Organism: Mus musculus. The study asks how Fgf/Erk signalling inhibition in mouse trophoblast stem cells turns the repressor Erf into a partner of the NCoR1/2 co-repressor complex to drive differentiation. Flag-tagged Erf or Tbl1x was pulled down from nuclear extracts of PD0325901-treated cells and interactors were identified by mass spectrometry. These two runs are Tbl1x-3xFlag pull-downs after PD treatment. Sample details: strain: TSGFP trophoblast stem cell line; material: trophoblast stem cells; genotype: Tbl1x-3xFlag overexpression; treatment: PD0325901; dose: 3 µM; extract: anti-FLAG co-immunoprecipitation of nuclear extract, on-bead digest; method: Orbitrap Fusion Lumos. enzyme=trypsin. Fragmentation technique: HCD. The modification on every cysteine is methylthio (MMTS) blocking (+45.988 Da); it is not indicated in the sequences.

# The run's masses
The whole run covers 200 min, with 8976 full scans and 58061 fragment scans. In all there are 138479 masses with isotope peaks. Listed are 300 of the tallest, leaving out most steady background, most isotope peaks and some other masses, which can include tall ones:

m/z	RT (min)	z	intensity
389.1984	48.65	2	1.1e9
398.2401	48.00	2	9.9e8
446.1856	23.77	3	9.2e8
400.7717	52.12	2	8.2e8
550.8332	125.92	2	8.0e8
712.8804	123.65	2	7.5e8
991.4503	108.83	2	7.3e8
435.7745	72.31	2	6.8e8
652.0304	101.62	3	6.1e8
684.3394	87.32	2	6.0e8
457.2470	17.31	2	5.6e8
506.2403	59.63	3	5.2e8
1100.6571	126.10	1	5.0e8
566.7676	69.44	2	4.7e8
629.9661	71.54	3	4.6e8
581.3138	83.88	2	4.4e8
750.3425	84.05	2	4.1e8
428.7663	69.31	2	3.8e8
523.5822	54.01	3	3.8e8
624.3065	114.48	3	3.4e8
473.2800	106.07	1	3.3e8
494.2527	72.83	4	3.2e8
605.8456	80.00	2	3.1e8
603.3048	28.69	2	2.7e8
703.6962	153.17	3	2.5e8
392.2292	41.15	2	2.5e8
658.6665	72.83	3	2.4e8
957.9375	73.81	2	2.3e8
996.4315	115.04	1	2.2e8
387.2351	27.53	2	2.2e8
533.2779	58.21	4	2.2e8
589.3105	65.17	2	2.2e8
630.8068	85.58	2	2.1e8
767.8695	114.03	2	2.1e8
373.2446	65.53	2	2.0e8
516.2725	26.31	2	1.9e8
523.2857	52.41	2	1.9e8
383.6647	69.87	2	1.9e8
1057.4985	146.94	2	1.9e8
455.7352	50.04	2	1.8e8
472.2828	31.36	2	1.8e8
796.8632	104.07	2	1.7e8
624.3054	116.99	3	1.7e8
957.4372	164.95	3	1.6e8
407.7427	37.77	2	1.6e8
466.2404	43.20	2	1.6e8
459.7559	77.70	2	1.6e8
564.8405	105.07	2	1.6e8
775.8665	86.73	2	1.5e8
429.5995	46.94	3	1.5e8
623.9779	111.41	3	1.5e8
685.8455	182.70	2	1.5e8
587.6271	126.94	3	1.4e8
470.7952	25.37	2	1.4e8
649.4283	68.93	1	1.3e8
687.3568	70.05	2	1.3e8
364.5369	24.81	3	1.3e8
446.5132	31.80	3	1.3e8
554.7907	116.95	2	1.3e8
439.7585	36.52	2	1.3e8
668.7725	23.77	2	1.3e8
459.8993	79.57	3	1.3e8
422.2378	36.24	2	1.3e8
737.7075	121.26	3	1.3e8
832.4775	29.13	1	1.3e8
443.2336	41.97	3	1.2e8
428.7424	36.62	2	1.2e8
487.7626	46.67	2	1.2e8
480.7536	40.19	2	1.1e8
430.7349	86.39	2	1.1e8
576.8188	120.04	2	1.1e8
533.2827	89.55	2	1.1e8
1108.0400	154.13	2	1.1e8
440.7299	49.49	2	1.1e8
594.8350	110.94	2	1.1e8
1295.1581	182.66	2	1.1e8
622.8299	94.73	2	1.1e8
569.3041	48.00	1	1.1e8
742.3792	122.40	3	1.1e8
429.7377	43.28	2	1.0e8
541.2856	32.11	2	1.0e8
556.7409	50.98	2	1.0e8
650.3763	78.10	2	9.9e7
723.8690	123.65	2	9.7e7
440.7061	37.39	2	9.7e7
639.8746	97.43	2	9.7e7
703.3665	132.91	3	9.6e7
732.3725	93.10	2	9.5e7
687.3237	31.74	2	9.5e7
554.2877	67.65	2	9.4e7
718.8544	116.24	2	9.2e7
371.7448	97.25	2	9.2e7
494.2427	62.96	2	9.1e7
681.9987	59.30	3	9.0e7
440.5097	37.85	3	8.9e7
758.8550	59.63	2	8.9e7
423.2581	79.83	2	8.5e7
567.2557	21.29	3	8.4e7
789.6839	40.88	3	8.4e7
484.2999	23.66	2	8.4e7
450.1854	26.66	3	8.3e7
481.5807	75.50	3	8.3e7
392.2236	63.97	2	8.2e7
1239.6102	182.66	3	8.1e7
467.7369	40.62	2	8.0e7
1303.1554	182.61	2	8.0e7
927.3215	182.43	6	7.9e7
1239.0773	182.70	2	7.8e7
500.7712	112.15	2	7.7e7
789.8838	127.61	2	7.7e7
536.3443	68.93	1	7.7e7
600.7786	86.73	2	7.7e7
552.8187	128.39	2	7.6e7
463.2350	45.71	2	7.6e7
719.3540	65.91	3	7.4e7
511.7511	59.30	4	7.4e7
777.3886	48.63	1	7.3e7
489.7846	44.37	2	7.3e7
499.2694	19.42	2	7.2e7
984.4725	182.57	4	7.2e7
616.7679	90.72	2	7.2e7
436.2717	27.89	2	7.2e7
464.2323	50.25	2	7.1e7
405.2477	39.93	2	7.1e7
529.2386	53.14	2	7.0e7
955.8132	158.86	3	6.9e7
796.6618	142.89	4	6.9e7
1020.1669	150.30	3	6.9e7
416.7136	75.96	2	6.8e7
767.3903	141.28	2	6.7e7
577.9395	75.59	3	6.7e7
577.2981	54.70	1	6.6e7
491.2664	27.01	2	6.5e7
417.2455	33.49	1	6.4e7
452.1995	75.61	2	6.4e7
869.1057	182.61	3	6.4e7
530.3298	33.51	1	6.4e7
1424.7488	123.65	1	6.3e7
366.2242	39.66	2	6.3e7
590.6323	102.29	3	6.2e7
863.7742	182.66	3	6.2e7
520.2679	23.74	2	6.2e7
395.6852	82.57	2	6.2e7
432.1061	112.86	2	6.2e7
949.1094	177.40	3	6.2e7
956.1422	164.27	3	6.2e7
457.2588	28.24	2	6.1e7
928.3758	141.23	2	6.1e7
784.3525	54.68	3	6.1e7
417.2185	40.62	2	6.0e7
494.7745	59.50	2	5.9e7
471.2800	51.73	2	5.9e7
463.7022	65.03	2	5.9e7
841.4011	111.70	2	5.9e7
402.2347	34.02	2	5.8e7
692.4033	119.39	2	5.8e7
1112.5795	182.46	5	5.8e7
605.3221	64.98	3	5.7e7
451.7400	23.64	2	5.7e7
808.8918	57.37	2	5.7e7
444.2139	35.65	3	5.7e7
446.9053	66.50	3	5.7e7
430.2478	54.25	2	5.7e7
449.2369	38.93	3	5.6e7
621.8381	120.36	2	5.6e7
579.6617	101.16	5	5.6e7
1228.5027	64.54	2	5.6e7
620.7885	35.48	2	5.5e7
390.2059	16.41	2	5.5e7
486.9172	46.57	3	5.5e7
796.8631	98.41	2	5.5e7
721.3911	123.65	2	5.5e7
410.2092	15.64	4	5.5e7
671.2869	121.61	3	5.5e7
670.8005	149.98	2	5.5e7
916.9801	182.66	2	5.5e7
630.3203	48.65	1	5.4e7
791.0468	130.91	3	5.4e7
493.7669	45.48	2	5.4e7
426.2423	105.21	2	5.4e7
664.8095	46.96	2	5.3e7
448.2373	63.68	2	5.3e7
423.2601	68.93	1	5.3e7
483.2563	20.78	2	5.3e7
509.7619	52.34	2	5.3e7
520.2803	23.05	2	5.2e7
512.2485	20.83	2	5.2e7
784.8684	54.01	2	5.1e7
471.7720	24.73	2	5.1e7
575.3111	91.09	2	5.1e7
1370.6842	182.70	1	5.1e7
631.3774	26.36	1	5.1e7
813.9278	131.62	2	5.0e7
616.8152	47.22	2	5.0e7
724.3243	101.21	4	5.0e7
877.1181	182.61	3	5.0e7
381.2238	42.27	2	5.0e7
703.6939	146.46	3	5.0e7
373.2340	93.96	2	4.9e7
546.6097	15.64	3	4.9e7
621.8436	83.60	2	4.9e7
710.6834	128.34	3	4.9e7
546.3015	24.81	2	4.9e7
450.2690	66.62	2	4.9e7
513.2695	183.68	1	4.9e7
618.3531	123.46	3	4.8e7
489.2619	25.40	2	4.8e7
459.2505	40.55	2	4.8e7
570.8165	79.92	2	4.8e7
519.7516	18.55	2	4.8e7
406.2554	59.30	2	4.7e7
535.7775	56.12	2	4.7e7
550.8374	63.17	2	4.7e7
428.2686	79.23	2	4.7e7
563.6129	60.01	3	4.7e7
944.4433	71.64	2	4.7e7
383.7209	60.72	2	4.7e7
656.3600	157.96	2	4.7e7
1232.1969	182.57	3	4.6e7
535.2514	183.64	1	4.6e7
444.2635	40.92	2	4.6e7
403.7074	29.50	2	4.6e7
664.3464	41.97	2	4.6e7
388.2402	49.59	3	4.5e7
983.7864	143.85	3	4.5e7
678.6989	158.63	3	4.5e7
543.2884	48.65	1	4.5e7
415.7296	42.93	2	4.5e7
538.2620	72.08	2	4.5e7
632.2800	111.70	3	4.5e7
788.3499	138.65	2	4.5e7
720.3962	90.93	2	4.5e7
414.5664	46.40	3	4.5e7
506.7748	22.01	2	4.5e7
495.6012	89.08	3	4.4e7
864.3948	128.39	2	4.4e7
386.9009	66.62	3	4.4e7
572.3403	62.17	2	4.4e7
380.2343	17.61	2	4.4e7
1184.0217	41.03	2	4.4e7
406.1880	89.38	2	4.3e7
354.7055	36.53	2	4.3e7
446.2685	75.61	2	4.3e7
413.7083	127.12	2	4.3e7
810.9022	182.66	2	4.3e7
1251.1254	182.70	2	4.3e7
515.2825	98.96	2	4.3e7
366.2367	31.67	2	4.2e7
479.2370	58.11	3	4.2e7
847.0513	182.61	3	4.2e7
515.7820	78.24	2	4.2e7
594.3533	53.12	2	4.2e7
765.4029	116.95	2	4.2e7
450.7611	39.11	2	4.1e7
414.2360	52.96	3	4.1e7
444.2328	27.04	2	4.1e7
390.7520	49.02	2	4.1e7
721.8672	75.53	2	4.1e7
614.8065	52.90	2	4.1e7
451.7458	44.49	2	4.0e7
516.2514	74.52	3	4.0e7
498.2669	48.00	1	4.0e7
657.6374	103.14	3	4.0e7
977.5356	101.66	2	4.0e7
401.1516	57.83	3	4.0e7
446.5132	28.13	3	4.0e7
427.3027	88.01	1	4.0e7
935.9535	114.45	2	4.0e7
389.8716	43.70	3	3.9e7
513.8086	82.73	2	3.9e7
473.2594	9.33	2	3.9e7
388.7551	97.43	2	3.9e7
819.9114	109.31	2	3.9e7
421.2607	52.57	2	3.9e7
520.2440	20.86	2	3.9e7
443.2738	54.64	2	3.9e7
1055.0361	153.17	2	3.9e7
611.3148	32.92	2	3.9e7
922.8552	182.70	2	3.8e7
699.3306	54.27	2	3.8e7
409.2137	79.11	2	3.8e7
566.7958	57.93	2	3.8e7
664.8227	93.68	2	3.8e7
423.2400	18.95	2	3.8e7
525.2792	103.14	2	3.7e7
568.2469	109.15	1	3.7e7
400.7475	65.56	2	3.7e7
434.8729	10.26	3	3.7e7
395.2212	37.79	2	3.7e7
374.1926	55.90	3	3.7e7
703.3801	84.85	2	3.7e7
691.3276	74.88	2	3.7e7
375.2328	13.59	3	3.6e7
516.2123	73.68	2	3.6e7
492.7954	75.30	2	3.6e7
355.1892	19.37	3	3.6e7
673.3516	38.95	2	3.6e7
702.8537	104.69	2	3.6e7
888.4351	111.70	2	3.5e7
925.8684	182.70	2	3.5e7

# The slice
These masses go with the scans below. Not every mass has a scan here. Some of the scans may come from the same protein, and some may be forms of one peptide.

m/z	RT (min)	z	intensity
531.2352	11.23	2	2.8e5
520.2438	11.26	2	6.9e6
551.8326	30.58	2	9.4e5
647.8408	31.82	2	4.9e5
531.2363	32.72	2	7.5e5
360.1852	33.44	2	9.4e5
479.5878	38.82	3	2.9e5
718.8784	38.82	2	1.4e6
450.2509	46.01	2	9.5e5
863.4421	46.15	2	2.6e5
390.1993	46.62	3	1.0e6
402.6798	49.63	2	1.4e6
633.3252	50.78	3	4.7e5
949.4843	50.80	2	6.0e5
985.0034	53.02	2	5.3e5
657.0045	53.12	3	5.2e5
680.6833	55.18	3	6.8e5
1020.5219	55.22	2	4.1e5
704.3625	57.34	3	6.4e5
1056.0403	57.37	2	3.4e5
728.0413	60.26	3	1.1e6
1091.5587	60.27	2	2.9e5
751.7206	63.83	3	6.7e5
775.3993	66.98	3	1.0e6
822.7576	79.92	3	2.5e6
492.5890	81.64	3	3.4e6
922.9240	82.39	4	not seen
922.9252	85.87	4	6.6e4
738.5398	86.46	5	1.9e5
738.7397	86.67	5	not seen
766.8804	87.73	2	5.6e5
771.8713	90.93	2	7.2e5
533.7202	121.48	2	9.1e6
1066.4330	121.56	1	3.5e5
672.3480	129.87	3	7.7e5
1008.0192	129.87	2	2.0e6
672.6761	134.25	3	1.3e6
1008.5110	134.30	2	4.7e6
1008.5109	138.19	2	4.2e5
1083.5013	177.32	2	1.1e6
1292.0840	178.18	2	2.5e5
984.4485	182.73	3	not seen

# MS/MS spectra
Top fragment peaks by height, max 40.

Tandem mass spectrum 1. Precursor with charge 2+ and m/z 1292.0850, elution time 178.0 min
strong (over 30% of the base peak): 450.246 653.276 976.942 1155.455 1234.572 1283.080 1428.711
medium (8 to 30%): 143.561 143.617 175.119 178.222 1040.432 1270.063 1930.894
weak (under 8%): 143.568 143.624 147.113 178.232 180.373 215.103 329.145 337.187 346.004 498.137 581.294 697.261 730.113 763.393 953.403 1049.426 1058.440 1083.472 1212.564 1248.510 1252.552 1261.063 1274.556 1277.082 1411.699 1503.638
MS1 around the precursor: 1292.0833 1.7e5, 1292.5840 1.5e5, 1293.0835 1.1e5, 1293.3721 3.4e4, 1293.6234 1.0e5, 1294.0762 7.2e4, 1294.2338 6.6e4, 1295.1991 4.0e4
Hits:
1) DVTSLDWNSDGTLLATGSYDGFAR with a sodium ion in place of a proton (+21.982 Da); the site is not settled | 0.40
Source protein: F-box-like/WD repeat-containing protein TBL1X (Tbl1x, Q9QXE7), if the peptide is right
Annotation:
y4: 450.246
y14: 1428.711
b10: 1155.455
y23++: 1234.572
parent-H2O++: 1283.080
b6: 653.276
y18: 1930.894
y1: 175.119
b9: 1040.432
b8: 953.403
b2: 215.103

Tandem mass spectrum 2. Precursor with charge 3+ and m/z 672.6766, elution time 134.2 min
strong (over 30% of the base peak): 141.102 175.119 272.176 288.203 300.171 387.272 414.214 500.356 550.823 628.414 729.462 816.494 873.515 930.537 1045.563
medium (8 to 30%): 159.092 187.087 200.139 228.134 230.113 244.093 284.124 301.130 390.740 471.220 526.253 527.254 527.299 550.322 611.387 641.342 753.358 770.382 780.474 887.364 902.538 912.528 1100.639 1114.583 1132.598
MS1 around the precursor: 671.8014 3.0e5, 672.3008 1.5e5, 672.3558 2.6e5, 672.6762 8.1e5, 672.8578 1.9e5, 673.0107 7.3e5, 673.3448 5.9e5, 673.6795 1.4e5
Hits:
1) IWNLNENSN(+0.98)GGSTQLVLR | 0.99
Source protein: F-box-like/WD repeat-containing protein TBL1X (Tbl1x, Q9QXE7)
Annotation:
y9: 930.537
y4: 500.356
y5: 628.414
y6: 729.462
b3: 414.214
b2: 300.171
y3: 387.272
y2: 288.203
y10: 1045.563
y7: 816.494
y8: 873.515
a2: 272.176
y1: 175.119
y11: 1132.598
Imm-W: 159.092
b6: 770.382
NL internal: 228.134
NE internal: 244.093
b4: 527.299
WN internal: 301.130
y9-H2O: 912.528
y11-H2O: 1114.583
TQ internal: 230.113
b5: 641.342
y5-NH3: 611.387
NL-CO internal: 200.139
NLNE internal: 471.220
b6-NH3: 753.358

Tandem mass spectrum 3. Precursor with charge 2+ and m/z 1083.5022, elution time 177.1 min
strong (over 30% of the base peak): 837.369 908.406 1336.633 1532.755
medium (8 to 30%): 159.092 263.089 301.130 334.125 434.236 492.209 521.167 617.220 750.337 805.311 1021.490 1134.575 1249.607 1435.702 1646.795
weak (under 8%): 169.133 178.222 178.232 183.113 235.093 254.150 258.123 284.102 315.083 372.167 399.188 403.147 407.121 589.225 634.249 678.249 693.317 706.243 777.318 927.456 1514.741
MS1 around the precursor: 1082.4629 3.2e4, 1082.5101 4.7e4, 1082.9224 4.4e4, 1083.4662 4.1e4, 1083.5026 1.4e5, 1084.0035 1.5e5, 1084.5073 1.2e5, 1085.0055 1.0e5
Hits:
1) ICAWNPVSDLLASGSGDSTAR | 0.99
Source protein: F-box-like/WD repeat-containing protein TBL1X (Tbl1x, Q9QXE7) (or a close relative)
Annotation:
y16: 1532.755
y10: 908.406
y14: 1336.633
y9: 837.369
y11: 1021.490
y17: 1646.795
y12: 1134.575
y4: 434.236
Imm-W: 159.092
b3: 334.125
y8: 750.337
b2: 263.089
y13: 1249.607
WN internal: 301.130
y15: 1435.702
CAWN internal: 521.167
b5-NH3: 617.220
AW internal: 258.123
PVSD internal: 399.188
b5: 634.249
y16-H2O: 1514.741
AWN internal: 372.167
CAW internal: 407.121
a2: 235.093
y7: 693.317

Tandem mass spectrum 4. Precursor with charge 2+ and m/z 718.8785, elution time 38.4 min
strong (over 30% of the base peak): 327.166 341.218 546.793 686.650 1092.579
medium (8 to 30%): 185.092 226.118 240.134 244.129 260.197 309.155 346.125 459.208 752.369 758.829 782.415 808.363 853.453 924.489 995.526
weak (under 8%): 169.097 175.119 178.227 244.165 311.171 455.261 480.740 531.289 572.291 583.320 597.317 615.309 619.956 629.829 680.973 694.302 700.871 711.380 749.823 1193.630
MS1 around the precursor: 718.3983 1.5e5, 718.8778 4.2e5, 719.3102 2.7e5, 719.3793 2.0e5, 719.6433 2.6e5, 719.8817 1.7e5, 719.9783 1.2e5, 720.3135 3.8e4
Hits:
1) AATTPAAAAQQNPPK | 0.99
Source protein: F-box-like/WD repeat-containing protein TBL1X (Tbl1x, Q9QXE7)
Annotation:
y11: 1092.579
y11++: 546.793
b4-H2O: 327.166
y3: 341.218
y9: 924.489
y8: 853.453
y7: 782.415
b3-H2O: 226.118
y10: 995.526
b3: 244.129
PAA internal: 240.134
NPP internal: 309.155
PA internal: 169.097
y6: 711.380
PAAA internal: 311.171
y4: 455.261
y12: 1193.630
y12++: 597.317
y5: 583.320
y2: 244.165

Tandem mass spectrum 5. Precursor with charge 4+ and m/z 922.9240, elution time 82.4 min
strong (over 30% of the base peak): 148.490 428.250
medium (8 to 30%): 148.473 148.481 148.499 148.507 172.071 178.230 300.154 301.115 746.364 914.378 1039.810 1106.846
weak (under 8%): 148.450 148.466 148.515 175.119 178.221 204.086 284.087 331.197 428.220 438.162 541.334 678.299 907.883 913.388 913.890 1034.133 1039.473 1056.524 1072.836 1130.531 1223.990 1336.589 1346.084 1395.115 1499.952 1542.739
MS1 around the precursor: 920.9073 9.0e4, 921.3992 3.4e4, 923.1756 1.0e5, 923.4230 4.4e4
Hits:
1) NGEATVN(+0.98)GEENGAHAINNHSKPM(+15.99)EIDGDVEIPPSK as its M+1 isotope | 0.25
2) NGEATVNGEEN(+0.98)GAHAINNHSKPM(+15.99)EIDGDVEIPPSK as its M+1 isotope | 0.25
Source protein: F-box-like/WD repeat-containing protein TBL1X (Tbl1x, Q9QXE7), if the peptide is right
Annotation for the leading candidate:
y4: 428.250
y29+++ isotope: 1039.810
b3: 301.115
b2: 172.071
y3: 331.197
y5: 541.334
y29+++: 1039.473
y14: 1542.739
y10: 1056.524
b3-NH3: 284.087

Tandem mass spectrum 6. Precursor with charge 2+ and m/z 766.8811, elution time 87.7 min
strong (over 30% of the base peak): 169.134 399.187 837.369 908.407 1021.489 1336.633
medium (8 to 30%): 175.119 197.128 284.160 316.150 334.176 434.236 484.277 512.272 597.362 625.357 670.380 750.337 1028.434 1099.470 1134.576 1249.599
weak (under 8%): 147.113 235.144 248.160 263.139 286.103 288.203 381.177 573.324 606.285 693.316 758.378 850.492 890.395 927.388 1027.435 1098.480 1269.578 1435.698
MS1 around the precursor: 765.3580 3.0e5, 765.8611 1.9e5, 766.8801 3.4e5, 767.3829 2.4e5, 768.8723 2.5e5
Compared with scan 3, this peptide measures about 633.24 Da lighter. Shared peaks include scan 3's y8, y9, y10, y11, y12, y13, y14 and y15.
Hits:
1) PVSDLLASGSGDSTAR | 0.99
Source protein: F-box-like/WD repeat-containing protein TBL1X (Tbl1x, Q9QXE7) (or a close relative)
Annotation:
y10: 908.407
y9: 837.369
y14: 1336.633
y11: 1021.489
b4: 399.187
a2: 169.134
y8: 750.337
b5: 512.272
b2: 197.128
a5: 484.277
y12: 1134.576
y4: 434.236
y13: 1249.599
b3: 284.160
SDL internal: 316.150
b6: 625.357
a6: 597.362
y1: 175.119
y7: 693.316
b4-H2O: 381.177
y15: 1435.698
y6: 606.285
y10-H2O: 890.395

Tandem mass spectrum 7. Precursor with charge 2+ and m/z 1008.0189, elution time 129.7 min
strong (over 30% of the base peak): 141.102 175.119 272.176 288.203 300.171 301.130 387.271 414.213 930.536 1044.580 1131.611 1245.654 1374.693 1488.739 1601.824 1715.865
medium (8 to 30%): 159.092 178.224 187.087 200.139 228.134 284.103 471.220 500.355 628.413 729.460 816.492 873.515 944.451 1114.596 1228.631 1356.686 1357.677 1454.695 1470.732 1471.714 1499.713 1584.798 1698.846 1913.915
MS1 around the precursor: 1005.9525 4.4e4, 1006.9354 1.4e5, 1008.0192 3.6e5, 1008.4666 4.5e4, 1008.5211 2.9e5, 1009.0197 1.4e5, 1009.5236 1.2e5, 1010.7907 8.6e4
Compared with scan 2, this peptide measures about 0.98 Da lighter. The peaks in common include that scan's y2, y3, y4, y5, y6, y7, y8 and y9. Moved by the same mass: that scan's y10 to 1044.580, y11 to 1131.611.
Hits:
1) IWNLNENSNGGSTQLVLR | 0.99
Source protein: F-box-like/WD repeat-containing protein TBL1X (Tbl1x, Q9QXE7)
Annotation:
y14: 1488.739
b3: 414.213
y12: 1245.654
y11: 1131.611
b2: 300.171
y9: 930.536
y13: 1374.693
y10: 1044.580
y2: 288.203
a2: 272.176
y15: 1601.824
y1: 175.119
y16: 1715.865
WN internal: 301.130
y3: 387.271
y14-NH3: 1471.714
y8: 873.515
y4: 500.355
NL internal: 228.134
y12-NH3: 1228.631
y13-NH3: 1357.677
y16-NH3: 1698.846
NL-CO internal: 200.139
Imm-W: 159.092
y7: 816.492
y13-H2O: 1356.686
y6: 729.460
y5: 628.413
y15-NH3: 1584.798
NLNE internal: 471.220
y14-H2O: 1470.732

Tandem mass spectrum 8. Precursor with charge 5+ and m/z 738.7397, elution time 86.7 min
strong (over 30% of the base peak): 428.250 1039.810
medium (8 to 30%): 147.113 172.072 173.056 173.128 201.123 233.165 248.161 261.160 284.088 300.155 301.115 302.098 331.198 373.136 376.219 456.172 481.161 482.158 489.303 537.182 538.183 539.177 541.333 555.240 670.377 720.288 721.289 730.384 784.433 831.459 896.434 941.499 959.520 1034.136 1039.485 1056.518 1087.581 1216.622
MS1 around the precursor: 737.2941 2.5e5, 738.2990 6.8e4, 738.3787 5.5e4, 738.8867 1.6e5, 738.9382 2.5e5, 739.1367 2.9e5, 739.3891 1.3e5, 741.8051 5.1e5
Hits:
1) N(+0.98)GEATVNGEENGAHAINNHSKPM(+15.99)EIDGDVEIPPSK as its M+2 isotope | 0.90
Source protein: F-box-like/WD repeat-containing protein TBL1X (Tbl1x, Q9QXE7)
Annotation:
y4: 428.250
TV-CO internal: 173.128
b3: 302.098
y5: 541.333
b2: 173.056
y3: 331.198
y10: 1056.518
b3-H2O: 284.088
b5-H2O: 456.172
y9: 941.499
y10-NH3: 1039.485
b4: 373.136
NGE internal: 301.115
y6: 670.377
b6-H2O: 555.240
y7-H2O++: 376.219
TV internal: 201.123
NG internal: 172.072
y1: 147.113

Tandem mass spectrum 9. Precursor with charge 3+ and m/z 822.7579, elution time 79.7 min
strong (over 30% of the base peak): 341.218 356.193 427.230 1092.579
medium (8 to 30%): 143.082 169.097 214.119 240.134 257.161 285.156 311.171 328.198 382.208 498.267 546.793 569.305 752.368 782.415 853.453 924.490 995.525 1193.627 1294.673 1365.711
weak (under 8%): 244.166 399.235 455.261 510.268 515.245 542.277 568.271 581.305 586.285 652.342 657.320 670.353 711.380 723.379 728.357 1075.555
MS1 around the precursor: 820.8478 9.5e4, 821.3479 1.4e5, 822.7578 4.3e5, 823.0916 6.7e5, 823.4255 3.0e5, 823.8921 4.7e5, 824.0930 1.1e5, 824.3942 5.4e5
Compared with scan 4, the neutral mass is about 1029.51 Da heavier. The peaks in common include scan 4's y6, y7, y8, y9, y10, y11, y11++ and y12.
Hits:
1) AAAAAAAATATSTAATTPAAAAQQNPPK | 0.99
Source protein: F-box-like/WD repeat-containing protein TBL1X (Tbl1x, Q9QXE7)
Annotation:
y11: 1092.579
y3: 341.218
b6: 427.230
b5: 356.193
b4: 285.156
b7: 498.267
b3: 214.119
y11++: 546.793
PAAA internal: 311.171
y13: 1294.673
y12: 1193.627
y9: 924.490
y8: 853.453
y7: 782.415
PAAAA internal: 382.208
PAA internal: 240.134
b8: 569.305
PA internal: 169.097
y10: 995.525
a4: 257.161
y14: 1365.711
a5: 328.198
b2: 143.082
a6: 399.235
y11-NH3: 1075.555
b9-H2O: 652.342
b10-H2O: 723.379
PAAAAQ internal: 510.268
y4: 455.261
b9: 670.353
y2: 244.166
y6: 711.380

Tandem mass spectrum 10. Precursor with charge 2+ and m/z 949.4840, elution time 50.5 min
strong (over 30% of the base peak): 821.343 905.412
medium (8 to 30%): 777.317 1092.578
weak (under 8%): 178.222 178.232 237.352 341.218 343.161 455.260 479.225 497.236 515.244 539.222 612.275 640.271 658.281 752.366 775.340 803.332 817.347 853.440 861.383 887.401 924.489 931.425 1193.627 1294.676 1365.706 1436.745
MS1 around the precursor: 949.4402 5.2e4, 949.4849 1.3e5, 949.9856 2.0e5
Against scan 4, this peptide measures about 461.21 Da heavier. The peaks in common include that scan's y3, y4, y9, y11 and y12.
Hits:
1) TATSTAATTPAAAAQQNPPK | 0.90
Source protein: F-box-like/WD repeat-containing protein TBL1X (Tbl1x, Q9QXE7)
Annotation:
y11: 1092.578
y13: 1294.676
y3: 341.218
y12: 1193.627
y14: 1365.706
b6-H2O: 515.244
y15: 1436.745
y9: 924.489
y4: 455.260
b4-H2O: 343.161

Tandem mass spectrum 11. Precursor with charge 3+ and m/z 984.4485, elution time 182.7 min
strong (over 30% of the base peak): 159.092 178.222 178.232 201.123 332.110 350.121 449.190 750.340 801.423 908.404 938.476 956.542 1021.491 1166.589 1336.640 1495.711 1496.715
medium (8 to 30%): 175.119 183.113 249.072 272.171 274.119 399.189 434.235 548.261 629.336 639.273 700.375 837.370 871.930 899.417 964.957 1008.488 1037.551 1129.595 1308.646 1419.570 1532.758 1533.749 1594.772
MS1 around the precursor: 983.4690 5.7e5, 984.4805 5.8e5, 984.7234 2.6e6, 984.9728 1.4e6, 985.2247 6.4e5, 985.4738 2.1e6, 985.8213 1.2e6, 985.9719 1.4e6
Compared with scan 3, this peptide measures about 785.33 Da heavier. Shared peaks include that scan's y4, y8, y9, y10, y11, y14 and y16. Shifted by that mass: that scan's b5 to 1419.570 (b12 here).
Hits:
1) GHESEVFICAWNPVSDLLASGSGDSTAR | 0.90
Source protein: F-box-like/WD repeat-containing protein TBL1X (Tbl1x, Q9QXE7) (or a close relative)
Annotation:
y10: 908.404
Imm-W: 159.092
y14: 1336.640
y8: 750.340
y11: 1021.491
y9: 837.370
y1: 175.119
b8: 899.417
PVSD internal: 399.189
b12: 1419.570
y16 isotope: 1533.749
y4: 434.235
b6: 639.273
y16: 1532.758

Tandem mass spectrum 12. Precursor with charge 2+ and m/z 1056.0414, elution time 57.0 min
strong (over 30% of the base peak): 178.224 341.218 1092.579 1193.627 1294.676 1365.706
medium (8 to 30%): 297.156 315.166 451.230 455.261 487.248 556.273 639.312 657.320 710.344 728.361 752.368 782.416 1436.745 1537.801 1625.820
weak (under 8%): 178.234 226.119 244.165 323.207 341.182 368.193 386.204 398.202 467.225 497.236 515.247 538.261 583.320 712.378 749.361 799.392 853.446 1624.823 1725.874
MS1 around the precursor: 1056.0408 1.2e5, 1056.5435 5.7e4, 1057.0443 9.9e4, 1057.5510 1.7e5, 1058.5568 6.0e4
Compared with scan 10, the neutral mass is about 213.11 Da heavier. Shared peaks include that scan's y3, y4, y11, y12, y13, y14 and y15.
Hits:
1) AAATATSTAATTPAAAAQQNPPK | 0.99
Source protein: F-box-like/WD repeat-containing protein TBL1X (Tbl1x, Q9QXE7)
Annotation:
y11: 1092.579
y3: 341.218
y14: 1365.706
y13: 1294.676
y12: 1193.627
y15: 1436.745
b4-H2O: 297.156
b4: 315.166
y16: 1537.801
y4: 455.261
y7: 782.416
b8-H2O: 657.320
b9-H2O: 728.361
b7-H2O: 556.273
b6: 487.248
y18: 1725.874
b5-H2O: 368.193
y2: 244.165
b5: 386.204
y17: 1624.823
y8: 853.446
y3-H2O: 323.207
y5: 583.320
TPAA internal: 341.182
b10-H2O: 799.392

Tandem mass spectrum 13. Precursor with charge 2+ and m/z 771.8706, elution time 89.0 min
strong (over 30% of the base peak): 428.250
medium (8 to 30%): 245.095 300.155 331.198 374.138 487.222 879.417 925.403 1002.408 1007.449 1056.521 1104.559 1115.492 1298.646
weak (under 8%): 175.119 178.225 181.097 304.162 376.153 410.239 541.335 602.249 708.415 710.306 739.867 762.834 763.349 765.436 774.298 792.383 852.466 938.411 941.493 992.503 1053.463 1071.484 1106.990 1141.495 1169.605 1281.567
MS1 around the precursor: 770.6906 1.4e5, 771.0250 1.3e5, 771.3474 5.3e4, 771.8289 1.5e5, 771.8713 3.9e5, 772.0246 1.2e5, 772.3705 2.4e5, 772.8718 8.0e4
Hits:
1) PM(+15.99)EIDGDVEIPPSK | 0.90
2) P(+15.99)MEIDGDVEIPPSK | 0.05
The fragments leave the site open.
Source protein: F-box-like/WD repeat-containing protein TBL1X (Tbl1x, Q9QXE7)
Annotation for the leading candidate:
y4: 428.250
b2: 245.095
b3: 374.138
b9: 1002.408
y3: 331.198
y12: 1298.646
y10: 1056.521
b4: 487.222
b10: 1115.492
parent-CH4SO++: 739.867
b7: 774.298
b5: 602.249
y4-H2O: 410.239
y11: 1169.605
y9: 941.493
b2-CH4SO: 181.097
b9-CH4SO: 938.411
y5: 541.335

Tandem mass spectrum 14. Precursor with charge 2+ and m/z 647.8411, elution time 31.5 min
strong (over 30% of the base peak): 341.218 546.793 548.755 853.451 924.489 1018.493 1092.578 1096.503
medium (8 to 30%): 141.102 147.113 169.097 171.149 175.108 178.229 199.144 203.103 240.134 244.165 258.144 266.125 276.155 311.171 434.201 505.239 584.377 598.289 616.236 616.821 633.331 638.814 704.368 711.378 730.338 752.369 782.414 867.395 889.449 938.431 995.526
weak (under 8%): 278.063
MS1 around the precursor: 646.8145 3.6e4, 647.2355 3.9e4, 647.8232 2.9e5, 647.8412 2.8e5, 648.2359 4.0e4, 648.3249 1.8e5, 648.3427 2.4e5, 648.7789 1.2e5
Against scan 4, this peptide measures about 142.07 Da lighter. Recurring here: scan 4's y3, y6, y7, y8, y9, y10, y11 and y11++.
Hits:
1) TTPAAAAQQNPPK | 0.99
Source protein: F-box-like/WD repeat-containing protein TBL1X (Tbl1x, Q9QXE7)
Annotation:
y11++: 546.793
y9: 924.489
y3: 341.218
y8: 853.451
y11: 1092.578
PAA internal: 240.134
y7: 782.414
y10: 995.526
PA internal: 169.097
y2: 244.165
a2: 175.108
b2: 203.103
PA-CO internal: 141.102
PAAA internal: 311.171
y6: 711.378
y1: 147.113

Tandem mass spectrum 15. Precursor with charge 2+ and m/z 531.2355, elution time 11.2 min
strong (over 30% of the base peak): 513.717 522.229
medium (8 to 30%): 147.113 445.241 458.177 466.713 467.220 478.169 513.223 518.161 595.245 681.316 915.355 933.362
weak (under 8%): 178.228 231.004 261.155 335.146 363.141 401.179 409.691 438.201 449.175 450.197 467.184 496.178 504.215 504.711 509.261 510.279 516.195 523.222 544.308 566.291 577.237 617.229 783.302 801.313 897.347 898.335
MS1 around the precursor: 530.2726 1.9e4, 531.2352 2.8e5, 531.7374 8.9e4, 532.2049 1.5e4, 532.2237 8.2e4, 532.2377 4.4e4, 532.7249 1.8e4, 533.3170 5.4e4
Hits:
1) EGGHDVPSNK plus a sodium ion in place of a proton (+21.982 Da), site not determined | 0.90
Source protein: F-box-like/WD repeat-containing protein TBL1X (Tbl1x, Q9QXE7)
Annotation:
parent-H2O++: 522.229
y9++: 466.713
b9: 915.355
b9++: 458.177
b5: 518.161
y4: 445.241
y1: 147.113
y6: 681.316
y7++: 409.691
y8++: 438.201
b6: 617.229
y5: 544.308
y2: 261.155
b9-H2O++: 449.175
b9-H2O: 897.347
b4-H2O: 363.141
b8: 801.313
b8-H2O: 783.302
b9-NH3: 898.335
y7-NH3++: 401.179

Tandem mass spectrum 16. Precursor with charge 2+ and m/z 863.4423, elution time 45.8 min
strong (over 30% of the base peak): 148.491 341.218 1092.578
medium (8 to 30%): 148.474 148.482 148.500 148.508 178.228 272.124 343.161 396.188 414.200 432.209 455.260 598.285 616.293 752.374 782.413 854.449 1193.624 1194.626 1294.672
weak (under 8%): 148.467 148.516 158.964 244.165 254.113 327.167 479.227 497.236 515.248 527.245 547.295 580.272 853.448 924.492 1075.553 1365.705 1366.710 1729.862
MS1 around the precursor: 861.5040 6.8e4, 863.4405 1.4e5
Against scan 10, this peptide measures about 172.08 Da lighter. The peaks in common include that scan's y3, y4, y9, y11, y12, y13 and y14.
Hits:
1) TSTAATTPAAAAQQNPPK | 0.99
Source protein: F-box-like/WD repeat-containing protein TBL1X (Tbl1x, Q9QXE7)
Annotation:
y11: 1092.578
y3: 341.218
y13: 1294.672
y12 isotope: 1194.626
y12: 1193.624
b4-H2O: 343.161
b3-H2O: 272.124
b5: 432.209
b7-H2O: 616.293
y7: 782.413
b5-H2O: 414.200
y4: 455.260
y9: 924.492
y14 isotope: 1366.710
b6-H2O: 515.248
y14: 1365.705
y11-NH3: 1075.553
y2: 244.165
y8: 853.448

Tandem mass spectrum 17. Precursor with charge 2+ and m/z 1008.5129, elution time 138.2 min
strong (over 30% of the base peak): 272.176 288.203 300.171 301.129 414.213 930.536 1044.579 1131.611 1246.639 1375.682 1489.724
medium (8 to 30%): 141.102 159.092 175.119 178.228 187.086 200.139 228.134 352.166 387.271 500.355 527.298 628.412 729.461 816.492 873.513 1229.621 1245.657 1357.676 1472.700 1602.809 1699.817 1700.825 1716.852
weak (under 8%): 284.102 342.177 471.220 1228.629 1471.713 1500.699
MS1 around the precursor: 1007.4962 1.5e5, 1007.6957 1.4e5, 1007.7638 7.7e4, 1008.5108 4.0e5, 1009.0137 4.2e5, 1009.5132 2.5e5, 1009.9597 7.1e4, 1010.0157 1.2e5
The same neutral mass as scan 2, in a different charge state, but 4 min later. A modification may sit on another residue here, which would move the fragments between the two sites. The peaks in common include scan 2's y2, y3, y4, y5, y6, y7, y8 and y9.
Hits:
1) IWNLNEN(+0.98)SNGGSTQLVLR | 0.98
Source protein: F-box-like/WD repeat-containing protein TBL1X (Tbl1x, Q9QXE7)
Annotation:
y12: 1246.639
y14: 1489.724
y11: 1131.611
b3: 414.213
b2: 300.171
y13: 1375.682
y9: 930.536
y10: 1044.579
a2: 272.176
WN internal: 301.129
y2: 288.203
y15: 1602.809
y1: 175.119
y16: 1716.852
y3: 387.271
Imm-W: 159.092
y14-NH3: 1472.700
NL internal: 228.134
y12-NH3: 1229.621
y4: 500.355
y8: 873.513
NL-CO internal: 200.139
y13-H2O: 1357.676
y6: 729.461
y16-NH3 isotope: 1700.825
y5: 628.412
y7: 816.492
b4: 527.298
y16-NH3: 1699.817
y12-H2O: 1228.629
y14-H2O: 1471.713
NLNE internal: 471.220
NLN internal: 342.177

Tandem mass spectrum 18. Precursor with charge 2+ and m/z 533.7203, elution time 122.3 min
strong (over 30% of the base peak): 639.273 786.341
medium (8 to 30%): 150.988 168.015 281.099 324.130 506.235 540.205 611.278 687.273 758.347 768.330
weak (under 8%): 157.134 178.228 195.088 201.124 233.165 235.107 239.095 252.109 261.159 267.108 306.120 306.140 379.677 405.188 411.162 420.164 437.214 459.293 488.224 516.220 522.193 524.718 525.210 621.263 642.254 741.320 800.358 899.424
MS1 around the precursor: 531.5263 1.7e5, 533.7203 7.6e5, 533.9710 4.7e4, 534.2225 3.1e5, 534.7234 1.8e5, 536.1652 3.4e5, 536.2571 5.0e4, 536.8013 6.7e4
Hits:
1) GHESEVFIC | 0.99
Source protein: F-box-like/WD repeat-containing protein TBL1X (Tbl1x, Q9QXE7) (or a close relative)
Annotation:
b7: 786.341
b6: 639.273
y2: 281.099
a7: 758.347
y1: 168.015
b5: 540.205
b7-H2O: 768.330
a6: 611.278
b3: 324.130
FI-CO internal: 233.165
b6-H2O: 621.263
b8: 899.424
b2: 195.088
b5-H2O: 522.193
parent-H2O++: 524.718
FI internal: 261.159
b4: 411.162
parent-NH3++: 525.210
HE internal: 267.108
b3-H2O: 306.120

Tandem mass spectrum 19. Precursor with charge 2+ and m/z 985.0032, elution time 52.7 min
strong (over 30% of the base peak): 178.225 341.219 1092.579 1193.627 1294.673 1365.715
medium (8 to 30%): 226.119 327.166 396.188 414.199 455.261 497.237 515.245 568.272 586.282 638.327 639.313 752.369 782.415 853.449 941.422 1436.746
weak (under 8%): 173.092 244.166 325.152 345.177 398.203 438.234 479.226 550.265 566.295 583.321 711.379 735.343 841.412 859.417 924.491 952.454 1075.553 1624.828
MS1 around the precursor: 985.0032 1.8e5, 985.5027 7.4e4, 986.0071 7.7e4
Compared with scan 10, the neutral mass is about 71.04 Da heavier. The peaks in common include scan 10's y3, y4, y9, y11, y12, y13, y14 and y15.
Hits:
1) ATATSTAATTPAAAAQQNPPK | 0.99
Source protein: F-box-like/WD repeat-containing protein TBL1X (Tbl1x, Q9QXE7)
Annotation:
y11: 1092.579
y13: 1294.673
y3: 341.219
y14: 1365.715
y12: 1193.627
y15: 1436.746
b5-H2O: 414.199
b3-H2O: 226.119
y8: 853.449
b6-H2O: 515.245
y7: 782.415
b7-H2O: 586.282
y4: 455.261
b4-H2O: 327.166
b10-H2O: 859.417
y6: 711.379
y11-NH3: 1075.553
b2: 173.092
y5-NH3: 566.295
b4: 345.177
y9: 924.491
y5: 583.321
y17: 1624.828
y4-NH3: 438.234
y2: 244.166

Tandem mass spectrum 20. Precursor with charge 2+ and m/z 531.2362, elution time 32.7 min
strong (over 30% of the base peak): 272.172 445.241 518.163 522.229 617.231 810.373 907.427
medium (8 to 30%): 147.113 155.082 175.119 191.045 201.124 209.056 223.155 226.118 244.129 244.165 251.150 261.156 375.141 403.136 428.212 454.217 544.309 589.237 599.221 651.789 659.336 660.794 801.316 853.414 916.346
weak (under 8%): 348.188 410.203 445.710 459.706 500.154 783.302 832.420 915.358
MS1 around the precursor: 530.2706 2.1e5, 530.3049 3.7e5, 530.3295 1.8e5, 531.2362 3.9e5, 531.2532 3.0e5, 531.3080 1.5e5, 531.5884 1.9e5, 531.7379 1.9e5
The same precursor as scan 15, but 21 min later. A modification may sit on another residue here, which would move the fragments between the two sites. Recurring here: that scan's b5, b6, b8, b9, y1, y2, y4 and y5.
Hits:
1) EGGHDVPSNK and a sodium ion in place of a proton (+21.982 Da), position not fixed by the fragments | 0.90
Source protein: F-box-like/WD repeat-containing protein TBL1X (Tbl1x, Q9QXE7)
Annotation:
b6: 617.231
b5: 518.163
y4: 445.241
parent-H2O++: 522.229
y1: 147.113
b4: 403.136
y6: 659.336
a6: 589.237
a4: 375.141
y2: 261.156
b2: 209.056
b6-H2O: 599.221
y5: 544.309
y8: 853.414
b8: 801.316
b2-H2O: 191.045
y2-NH3: 244.129
y4-NH3: 428.212
b5-H2O: 500.154
b8-H2O: 783.302
y3: 348.188
b9: 915.358

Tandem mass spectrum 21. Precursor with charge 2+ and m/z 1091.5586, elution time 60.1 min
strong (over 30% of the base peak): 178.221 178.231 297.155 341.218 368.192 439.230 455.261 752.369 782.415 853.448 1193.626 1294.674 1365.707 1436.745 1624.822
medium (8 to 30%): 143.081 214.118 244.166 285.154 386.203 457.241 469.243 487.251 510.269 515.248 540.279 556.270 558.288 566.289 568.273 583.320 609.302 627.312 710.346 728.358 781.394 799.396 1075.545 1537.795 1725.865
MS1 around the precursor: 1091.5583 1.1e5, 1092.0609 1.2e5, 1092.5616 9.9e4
Compared with scan 12, the neutral mass is about 71.03 Da heavier. Recurring here: that scan's y8, y12, y13, y14, y15, y16, y17 and y18. Moved by the same mass: that scan's b4 to 386.203 (b5 here), b5 to 457.241 (b6 here), b6 to 558.288 (b7 here).
Hits:
1) AAAATATSTAATTPAAAAQQNPPK | 0.99
Source protein: F-box-like/WD repeat-containing protein TBL1X (Tbl1x, Q9QXE7)
Annotation:
y3: 341.218
y14: 1365.707
y13: 1294.674
y12: 1193.626
b5-H2O: 368.192
y15: 1436.745
y17: 1624.822
b6-H2O: 439.230
y8: 853.448
y4: 455.261
y7: 782.415
y18: 1725.865
b6: 457.241
b10-H2O: 799.396
b4: 285.154
y16: 1537.795
b9-H2O: 728.358
b5: 386.203
b7-H2O: 540.279
b7: 558.288
b3: 214.118
y2: 244.166
b2: 143.081
y5-NH3: 566.289
y5: 583.320
y11-NH3: 1075.545
PAAAAQ internal: 510.269
b8-H2O: 627.312

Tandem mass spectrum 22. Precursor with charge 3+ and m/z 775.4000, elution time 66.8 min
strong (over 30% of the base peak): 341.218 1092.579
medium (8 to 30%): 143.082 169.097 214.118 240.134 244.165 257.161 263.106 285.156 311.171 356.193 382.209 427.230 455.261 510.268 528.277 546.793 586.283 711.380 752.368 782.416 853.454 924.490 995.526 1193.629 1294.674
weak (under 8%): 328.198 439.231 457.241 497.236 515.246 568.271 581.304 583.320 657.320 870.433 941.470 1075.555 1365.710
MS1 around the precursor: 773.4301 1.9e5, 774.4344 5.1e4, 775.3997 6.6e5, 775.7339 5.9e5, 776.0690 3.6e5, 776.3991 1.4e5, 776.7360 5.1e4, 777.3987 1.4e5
Against scan 9, this peptide measures about 142.07 Da lighter. Recurring here: scan 9's y8, y9, y10, y11, y11++, y12, y13 and y14. Moved by the same mass: scan 9's b9 to 528.277 (b7 here).
Hits:
1) AAAAAATATSTAATTPAAAAQQNPPK | 0.99
Source protein: F-box-like/WD repeat-containing protein TBL1X (Tbl1x, Q9QXE7)
Annotation:
y11: 1092.579
y3: 341.218
b3: 214.118
b4: 285.156
b5: 356.193
y11++: 546.793
y7: 782.416
y8: 853.454
y9: 924.490
PAA internal: 240.134
PAAA internal: 311.171
PA internal: 169.097
b7-H2O: 510.268
b6: 427.230
y10: 995.526
b2: 143.082
y12: 1193.629
y13: 1294.674
y6: 711.380
y2: 244.165
a4: 257.161
PAAAA internal: 382.209
y4: 455.261
b7: 528.277
b8-H2O: 581.304
a5: 328.198
y14: 1365.710
y11-NH3: 1075.555
y5: 583.320
b12-H2O: 941.470
b11-H2O: 870.433

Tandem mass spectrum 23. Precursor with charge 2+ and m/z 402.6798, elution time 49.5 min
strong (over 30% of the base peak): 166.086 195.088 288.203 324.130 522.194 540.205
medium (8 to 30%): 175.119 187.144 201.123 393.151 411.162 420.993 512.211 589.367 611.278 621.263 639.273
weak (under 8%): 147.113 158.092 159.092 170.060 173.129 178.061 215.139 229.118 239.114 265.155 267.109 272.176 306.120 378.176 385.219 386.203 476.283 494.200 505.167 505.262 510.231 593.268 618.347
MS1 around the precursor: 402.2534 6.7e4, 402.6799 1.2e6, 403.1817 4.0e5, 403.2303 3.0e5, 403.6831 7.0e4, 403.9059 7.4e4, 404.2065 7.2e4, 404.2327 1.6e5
Compared with scan 18, this peptide measures about 262.08 Da lighter. The peaks in common include that scan's b2, b3, b4, b5 and b6.
Hits:
1) GHESEVF | 0.98
Source protein: F-box-like/WD repeat-containing protein TBL1X (Tbl1x, Q9QXE7) (or a close relative)
Annotation:
y1: 166.086
b5: 540.205
b2: 195.088
b5-H2O: 522.194
b3: 324.130
b6: 639.273
b4: 411.162
a5: 512.211
EV-CO internal: 201.123
a6: 611.278
b4-H2O: 393.151
b6-H2O: 621.263
b3-H2O: 306.120
HE internal: 267.109
EV internal: 229.118
y2: 265.155
HE-CO internal: 239.114

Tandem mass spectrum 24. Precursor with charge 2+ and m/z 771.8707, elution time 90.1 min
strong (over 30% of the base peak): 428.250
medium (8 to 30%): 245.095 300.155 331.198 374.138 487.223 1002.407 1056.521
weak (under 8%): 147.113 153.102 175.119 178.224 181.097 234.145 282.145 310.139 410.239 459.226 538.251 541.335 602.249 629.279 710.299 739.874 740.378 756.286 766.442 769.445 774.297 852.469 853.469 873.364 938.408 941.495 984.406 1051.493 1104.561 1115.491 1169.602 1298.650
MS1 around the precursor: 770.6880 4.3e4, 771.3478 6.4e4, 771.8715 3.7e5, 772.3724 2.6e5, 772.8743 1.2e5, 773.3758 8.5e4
Same precursor as scan 13. Recurring here: scan 13's b10, y3, y4, y5, y9, y10, y11 and y12.
Hits:
1) PM(+15.99)EIDGDVEIPPSK | 0.90
2) P(+15.99)MEIDGDVEIPPSK | 0.05
The fragments leave the site open.
Source protein: F-box-like/WD repeat-containing protein TBL1X (Tbl1x, Q9QXE7)
Annotation for the leading candidate:
y4: 428.250
b2: 245.095
y3: 331.198
b3: 374.138
b9: 1002.407
b4: 487.223
y10: 1056.521
b10: 1115.491
y12: 1298.650
b7: 774.297
b5: 602.249
y4-H2O: 410.239
y9: 941.495
b2-CH4SO: 181.097
parent-CH4SO++ isotope: 740.378
y5: 541.335
y11: 1169.602
a4: 459.226
parent-CH4SO++: 739.874
b9-CH4SO: 938.408
b3-CH4SO: 310.139
b7-H2O: 756.286
PPS internal: 282.145
y7: 769.445
b10-CH4SO: 1051.493
b5-CH4SO: 538.251
y1: 147.113
b9-H2O: 984.406
b7-CH4SO: 710.299
y2: 234.145
b8: 873.364

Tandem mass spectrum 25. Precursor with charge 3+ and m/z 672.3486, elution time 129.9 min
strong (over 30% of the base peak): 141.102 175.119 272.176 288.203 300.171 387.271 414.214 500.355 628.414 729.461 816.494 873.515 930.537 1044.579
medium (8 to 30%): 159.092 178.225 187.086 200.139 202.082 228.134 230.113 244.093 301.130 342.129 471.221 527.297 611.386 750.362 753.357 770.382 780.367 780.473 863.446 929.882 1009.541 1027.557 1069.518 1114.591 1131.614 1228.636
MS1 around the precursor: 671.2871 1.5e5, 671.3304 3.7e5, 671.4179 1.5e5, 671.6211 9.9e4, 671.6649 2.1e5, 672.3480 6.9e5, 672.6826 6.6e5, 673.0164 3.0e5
Same neutral mass as scan 7, in a different charge state and at about the same time. The peaks in common include scan 7's y4, y5, y6, y7, y8, y9, y10 and y11.
Hits:
1) IWNLNENSNGGSTQLVLR | 0.99
Source protein: F-box-like/WD repeat-containing protein TBL1X (Tbl1x, Q9QXE7)
Annotation:
y9: 930.537
y4: 500.355
y5: 628.414
y6: 729.461
b2: 300.171
y3: 387.271
y2: 288.203
b3: 414.214
a2: 272.176
y8: 873.515
y7: 816.494
y1: 175.119
y10: 1044.579
Imm-W: 159.092
NL internal: 228.134
NE internal: 244.093
NL-CO internal: 200.139
b6: 770.382
WN internal: 301.130
y11: 1131.614
b4: 527.297
y10-NH3: 1027.557
y12-NH3: 1228.636
NS internal: 202.082
NLNE internal: 471.221
y11-NH3: 1114.591
TQ internal: 230.113
y5-NH3: 611.386
b6-NH3: 753.357

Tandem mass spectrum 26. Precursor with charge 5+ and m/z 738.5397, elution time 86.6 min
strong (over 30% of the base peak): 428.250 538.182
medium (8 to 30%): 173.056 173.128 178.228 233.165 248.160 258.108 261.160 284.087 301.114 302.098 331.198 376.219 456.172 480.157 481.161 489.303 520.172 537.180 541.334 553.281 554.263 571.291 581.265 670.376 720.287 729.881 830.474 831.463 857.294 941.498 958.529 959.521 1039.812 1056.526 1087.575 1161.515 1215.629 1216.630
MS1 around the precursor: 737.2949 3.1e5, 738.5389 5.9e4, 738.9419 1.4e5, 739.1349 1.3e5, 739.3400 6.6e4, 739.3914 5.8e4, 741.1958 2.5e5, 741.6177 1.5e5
Hits:
1) N(+0.98)GEATVNGEENGAHAINNHSKPM(+15.99)EIDGDVEIPPSK as its M+1 isotope | 0.45
2) NGEATVNGEEN(+0.98)GAHAINNHSKPM(+15.99)EIDGDVEIPPSK as its M+1 isotope | 0.05
Source protein: F-box-like/WD repeat-containing protein TBL1X (Tbl1x, Q9QXE7), if the peptide is right
Annotation for the leading candidate:
y4: 428.250
b3: 302.098
y3: 331.198
b5-H2O: 456.172
b2: 173.056
y5: 541.334
y10: 1056.526
y7-H2O++: 376.219
NGE internal: 301.114
y6: 670.376
y9: 941.498
b3-H2O: 284.087
GEA internal: 258.108

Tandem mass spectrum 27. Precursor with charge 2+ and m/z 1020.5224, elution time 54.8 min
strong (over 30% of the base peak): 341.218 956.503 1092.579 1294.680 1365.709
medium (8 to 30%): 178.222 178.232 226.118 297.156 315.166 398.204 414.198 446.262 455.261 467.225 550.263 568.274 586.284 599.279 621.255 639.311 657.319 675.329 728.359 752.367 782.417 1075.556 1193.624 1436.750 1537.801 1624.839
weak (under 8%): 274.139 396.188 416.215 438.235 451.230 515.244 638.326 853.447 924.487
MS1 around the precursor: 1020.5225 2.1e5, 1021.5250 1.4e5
Relative to scan 12, this peptide measures about 71.04 Da lighter. The peaks in common include scan 12's y8, y11, y12, y13, y14, y15, y16 and y17. Shifted by that mass: scan 12's b5 to 315.166 (b4 here), b6 to 416.215 (b5 here).
Hits:
1) AATATSTAATTPAAAAQQNPPK | 0.99
Source protein: F-box-like/WD repeat-containing protein TBL1X (Tbl1x, Q9QXE7)
Annotation:
y11: 1092.579
y3: 341.218
y14: 1365.709
y13: 1294.680
y12: 1193.624
y15: 1436.750
b4-H2O: 297.156
b8-H2O: 657.319
b5-H2O: 398.204
y4: 455.261
y16: 1537.801
y7: 782.417
b7-H2O: 586.284
b9-H2O: 728.359
b3-H2O: 226.118
b4: 315.166
y11-NH3: 1075.556
y17: 1624.839
b8: 675.329
y8: 853.447
y4-NH3: 438.235
b5: 416.215
y9: 924.487
TAT internal: 274.139

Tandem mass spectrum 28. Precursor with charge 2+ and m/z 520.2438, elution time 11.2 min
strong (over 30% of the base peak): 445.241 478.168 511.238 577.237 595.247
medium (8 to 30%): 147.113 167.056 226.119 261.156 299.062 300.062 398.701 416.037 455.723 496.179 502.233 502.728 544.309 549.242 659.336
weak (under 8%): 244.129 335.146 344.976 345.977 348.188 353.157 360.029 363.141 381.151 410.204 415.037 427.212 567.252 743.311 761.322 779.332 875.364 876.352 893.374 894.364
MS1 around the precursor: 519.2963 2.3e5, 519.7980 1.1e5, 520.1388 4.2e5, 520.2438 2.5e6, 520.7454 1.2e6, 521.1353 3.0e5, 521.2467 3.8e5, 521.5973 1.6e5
Relative to scan 15, this peptide measures about 21.98 Da lighter. Recurring here: that scan's y1, y2, y4 and y5. Moved by the same mass: that scan's b5 to 496.179, b6 to 595.247, b8 to 779.332, b9 to 893.374, y6 to 659.336.
Hits:
1) EGGHDVPSNK | 0.99
Source protein: F-box-like/WD repeat-containing protein TBL1X (Tbl1x, Q9QXE7)
Annotation:
parent-H2O++: 511.238
y4: 445.241
b6-H2O: 577.237
b6: 595.247
b5-H2O: 478.168
y6: 659.336
y7++: 398.701
b5: 496.179
y9++: 455.723
y5: 544.309
y1: 147.113
y2: 261.156
a6: 567.252
y8++: 427.212
b4-H2O: 363.141
b8-H2O: 761.322
y3: 348.188
b4: 381.151
b9-NH3: 876.352
a4: 353.157
y2-NH3: 244.129
b9-H2O: 875.364
b9: 893.374
b8: 779.332

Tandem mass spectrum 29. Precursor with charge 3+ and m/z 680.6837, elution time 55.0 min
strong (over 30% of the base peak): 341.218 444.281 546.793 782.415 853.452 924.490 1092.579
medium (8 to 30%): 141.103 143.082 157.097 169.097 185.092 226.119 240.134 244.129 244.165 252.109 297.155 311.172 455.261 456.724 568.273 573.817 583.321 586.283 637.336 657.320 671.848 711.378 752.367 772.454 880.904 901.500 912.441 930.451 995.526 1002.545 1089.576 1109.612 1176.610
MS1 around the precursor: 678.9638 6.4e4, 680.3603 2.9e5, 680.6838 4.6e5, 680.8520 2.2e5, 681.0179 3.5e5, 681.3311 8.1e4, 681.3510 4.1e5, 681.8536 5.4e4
Same neutral mass as scan 27, at another charge and at about the same time. Shared peaks include that scan's y3, y4, y7, y8, y9 and y11.
Hits:
1) AATATSTAATTPAAAAQQNPPK | 0.99
Source protein: F-box-like/WD repeat-containing protein TBL1X (Tbl1x, Q9QXE7)
Annotation:
y11: 1092.579
y3: 341.218
y11++: 546.793
y7: 782.415
y8: 853.452
y9: 924.490
y12-NH3: 1176.610
y6: 711.378
PA internal: 169.097
y10: 995.526
PAA internal: 240.134
b3: 244.129
y2: 244.165
b3-H2O: 226.119
b4-H2O: 297.155
b7-H2O: 586.283
y5: 583.321
y4: 455.261
b2: 143.082
b11-H2O: 930.451
b8-H2O: 657.320
PA-CO internal: 141.103
PAAA internal: 311.172

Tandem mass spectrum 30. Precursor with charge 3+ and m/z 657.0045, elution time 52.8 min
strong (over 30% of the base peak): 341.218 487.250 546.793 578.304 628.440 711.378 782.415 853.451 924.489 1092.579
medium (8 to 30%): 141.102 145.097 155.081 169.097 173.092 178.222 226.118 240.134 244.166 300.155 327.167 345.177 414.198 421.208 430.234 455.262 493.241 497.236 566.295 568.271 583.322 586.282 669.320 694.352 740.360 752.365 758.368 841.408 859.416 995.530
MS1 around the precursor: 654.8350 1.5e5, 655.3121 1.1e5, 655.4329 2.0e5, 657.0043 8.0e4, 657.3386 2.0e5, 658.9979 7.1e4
The same neutral mass as scan 19, in a different charge state and at about the same time. The peaks in common include scan 19's y3, y4, y5, y6, y7, y8, y9 and y11.
Hits:
1) ATATSTAATTPAAAAQQNPPK | 0.99
Source protein: F-box-like/WD repeat-containing protein TBL1X (Tbl1x, Q9QXE7)
Annotation:
y3: 341.218
y11: 1092.579
y7: 782.415
y11++: 546.793
y9: 924.489
y8: 853.451
y6: 711.378
y2: 244.166
b3-H2O: 226.118
b2: 173.092
y10: 995.530
PAA internal: 240.134
b10-H2O: 859.416
y4: 455.262
b7-H2O: 586.282
b2-H2O: 155.081
PA internal: 169.097
b5-H2O: 414.198
y5: 583.322
y6-NH3: 694.352
b4-H2O: 327.167
b4: 345.177
a2: 145.097
b9-H2O: 758.368
PA-CO internal: 141.102
y5-NH3: 566.295
TTP internal: 300.155

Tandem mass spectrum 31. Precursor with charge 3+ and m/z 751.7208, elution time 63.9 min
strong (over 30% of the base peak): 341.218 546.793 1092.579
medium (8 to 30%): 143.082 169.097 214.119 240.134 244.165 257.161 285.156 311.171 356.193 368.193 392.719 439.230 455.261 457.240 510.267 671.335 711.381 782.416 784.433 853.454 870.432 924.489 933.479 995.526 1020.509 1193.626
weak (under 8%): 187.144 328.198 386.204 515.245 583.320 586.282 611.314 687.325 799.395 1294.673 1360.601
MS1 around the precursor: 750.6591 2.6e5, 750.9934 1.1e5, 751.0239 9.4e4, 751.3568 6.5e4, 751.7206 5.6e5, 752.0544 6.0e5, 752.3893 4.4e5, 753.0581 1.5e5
Compared with scan 22, this peptide measures about 71.04 Da lighter. Shared peaks include that scan's y7, y8, y9, y10, y11, y11++, y12 and y13. Shifted by that mass: scan 22's b7 to 457.240 (b6 here).
Hits:
1) AAAAATATSTAATTPAAAAQQNPPK | 0.99
Source protein: F-box-like/WD repeat-containing protein TBL1X (Tbl1x, Q9QXE7)
Annotation:
y11: 1092.579
y3: 341.218
y11++: 546.793
b3: 214.119
y9: 924.489
b4: 285.156
y7: 782.416
y8: 853.454
PA internal: 169.097
PAA internal: 240.134
b5: 356.193
b6-H2O: 439.230
y10: 995.526
b2: 143.082
b7-H2O: 510.267
PAAA internal: 311.171
y2: 244.165
y12: 1193.626
y6: 711.381
y4: 455.261
b11-H2O: 870.432
a4: 257.161
b6: 457.240
b10-H2O: 799.395
y13: 1294.673
b8-H2O: 611.314
y5: 583.320
a5: 328.198

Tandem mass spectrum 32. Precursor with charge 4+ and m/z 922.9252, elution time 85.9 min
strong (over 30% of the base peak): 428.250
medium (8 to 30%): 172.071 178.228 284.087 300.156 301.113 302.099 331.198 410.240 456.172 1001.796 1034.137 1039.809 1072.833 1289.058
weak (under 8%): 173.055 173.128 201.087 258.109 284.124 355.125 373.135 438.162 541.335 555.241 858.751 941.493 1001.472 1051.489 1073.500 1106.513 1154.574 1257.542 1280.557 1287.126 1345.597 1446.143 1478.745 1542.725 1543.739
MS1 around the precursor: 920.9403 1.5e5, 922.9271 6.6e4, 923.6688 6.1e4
Hits:
1) N(+0.98)GEATVNGEENGAHAINNHSKPM(+15.99)EIDGDVEIPPSK as its M+1 isotope | 0.55
Source protein: F-box-like/WD repeat-containing protein TBL1X (Tbl1x, Q9QXE7), if the peptide is right
Annotation:
y4: 428.250
b3: 302.099
NGE internal: 301.113
b5-H2O: 456.172
y3: 331.198
NG internal: 172.071
y4-H2O: 410.240
b3-H2O: 284.087
b6-H2O: 555.241
b4: 373.135
y5: 541.335
y14 isotope: 1543.739
b4-H2O: 355.125
b2: 173.055
y14: 1542.725
y14-CH4SO: 1478.745
EA internal: 201.087
y9: 941.493
GEA internal: 258.109

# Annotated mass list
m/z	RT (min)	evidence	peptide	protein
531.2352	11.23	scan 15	EGGHDVPSNK with a sodium ion in place of a proton (+21.982 Da) (unlocalised)	Tbl1x
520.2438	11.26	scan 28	EGGHDVPSNK	Tbl1x
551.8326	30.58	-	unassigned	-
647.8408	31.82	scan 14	TTPAAAAQQNPPK	Tbl1x
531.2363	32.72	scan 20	EGGHDVPSNK with a sodium ion in place of a proton (+21.982 Da) (unlocalised)	Tbl1x
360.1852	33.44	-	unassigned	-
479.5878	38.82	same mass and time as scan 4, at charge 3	AATTPAAAAQQNPPK	Tbl1x
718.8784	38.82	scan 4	AATTPAAAAQQNPPK	Tbl1x
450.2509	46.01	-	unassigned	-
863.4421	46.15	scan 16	TSTAATTPAAAAQQNPPK	Tbl1x
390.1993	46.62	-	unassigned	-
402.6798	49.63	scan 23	GHESEVF	Tbl1x (or a close relative)
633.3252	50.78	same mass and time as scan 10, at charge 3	TATSTAATTPAAAAQQNPPK	Tbl1x
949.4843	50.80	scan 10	TATSTAATTPAAAAQQNPPK	Tbl1x
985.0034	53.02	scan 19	ATATSTAATTPAAAAQQNPPK	Tbl1x
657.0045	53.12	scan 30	ATATSTAATTPAAAAQQNPPK	Tbl1x
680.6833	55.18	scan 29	AATATSTAATTPAAAAQQNPPK	Tbl1x
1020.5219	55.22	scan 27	AATATSTAATTPAAAAQQNPPK	Tbl1x
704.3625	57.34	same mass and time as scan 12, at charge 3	AAATATSTAATTPAAAAQQNPPK	Tbl1x
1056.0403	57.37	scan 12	AAATATSTAATTPAAAAQQNPPK	Tbl1x
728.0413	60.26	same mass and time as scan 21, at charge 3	AAAATATSTAATTPAAAAQQNPPK	Tbl1x
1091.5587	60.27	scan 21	AAAATATSTAATTPAAAAQQNPPK	Tbl1x
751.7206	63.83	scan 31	AAAAATATSTAATTPAAAAQQNPPK	Tbl1x
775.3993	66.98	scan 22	AAAAAATATSTAATTPAAAAQQNPPK	Tbl1x
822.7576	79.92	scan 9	AAAAAAAATATSTAATTPAAAAQQNPPK	Tbl1x
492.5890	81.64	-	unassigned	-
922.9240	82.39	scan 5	NGEATVN(+0.98)GEENGAHAINNHSKPM(+15.99)EIDGDVEIPPSK as its M+1 isotope (only a guess)	Tbl1x, if the peptide is right
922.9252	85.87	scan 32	N(+0.98)GEATVNGEENGAHAINNHSKPM(+15.99)EIDGDVEIPPSK as its M+1 isotope (uncertain)	Tbl1x, if the peptide is right
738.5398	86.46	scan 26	N(+0.98)GEATVNGEENGAHAINNHSKPM(+15.99)EIDGDVEIPPSK as its M+1 isotope (only a guess)	Tbl1x, if the peptide is right
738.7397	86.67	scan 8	N(+0.98)GEATVNGEENGAHAINNHSKPM(+15.99)EIDGDVEIPPSK as its M+2 isotope	Tbl1x
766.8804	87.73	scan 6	PVSDLLASGSGDSTAR	Tbl1x (or a close relative)
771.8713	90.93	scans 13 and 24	PM(+15.99)EIDGDVEIPPSK (site uncertain)	Tbl1x
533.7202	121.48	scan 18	GHESEVFIC	Tbl1x (or a close relative)
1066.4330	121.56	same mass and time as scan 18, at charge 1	GHESEVFIC	Tbl1x (or a close relative)
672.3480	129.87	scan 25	IWNLNENSNGGSTQLVLR	Tbl1x
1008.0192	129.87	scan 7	IWNLNENSNGGSTQLVLR	Tbl1x
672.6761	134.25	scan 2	IWNLNENSN(+0.98)GGSTQLVLR	Tbl1x
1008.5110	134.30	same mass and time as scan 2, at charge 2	IWNLNENSN(+0.98)GGSTQLVLR	Tbl1x
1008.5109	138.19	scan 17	IWNLNEN(+0.98)SNGGSTQLVLR	Tbl1x
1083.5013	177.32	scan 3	ICAWNPVSDLLASGSGDSTAR	Tbl1x (or a close relative)
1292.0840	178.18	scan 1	DVTSLDWNSDGTLLATGSYDGFAR with a sodium ion in place of a proton (+21.982 Da) (unlocalised) (only a guess)	Tbl1x, if the peptide is right
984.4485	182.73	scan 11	GHESEVFICAWNPVSDLLASGSGDSTAR	Tbl1x (or a close relative)

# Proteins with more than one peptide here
- Scans 2, 3, 4, 6, 7, 8, 9, 10, 11, 12, 13, 14, 15, 16, 17, 18, 19, 20, 21, 22, 23, 24, 25, 27, 28, 29, 30 and 31: 20 peptides of F-box-like/WD repeat-containing protein TBL1X (Tbl1x, Q9QXE7). These scans cover residues 112-174, 180-225 and 230-239 of its 527 residues. 5 of the peptides could also come from a close relative. Scans 1, 5, 26 and 32 may belong here too.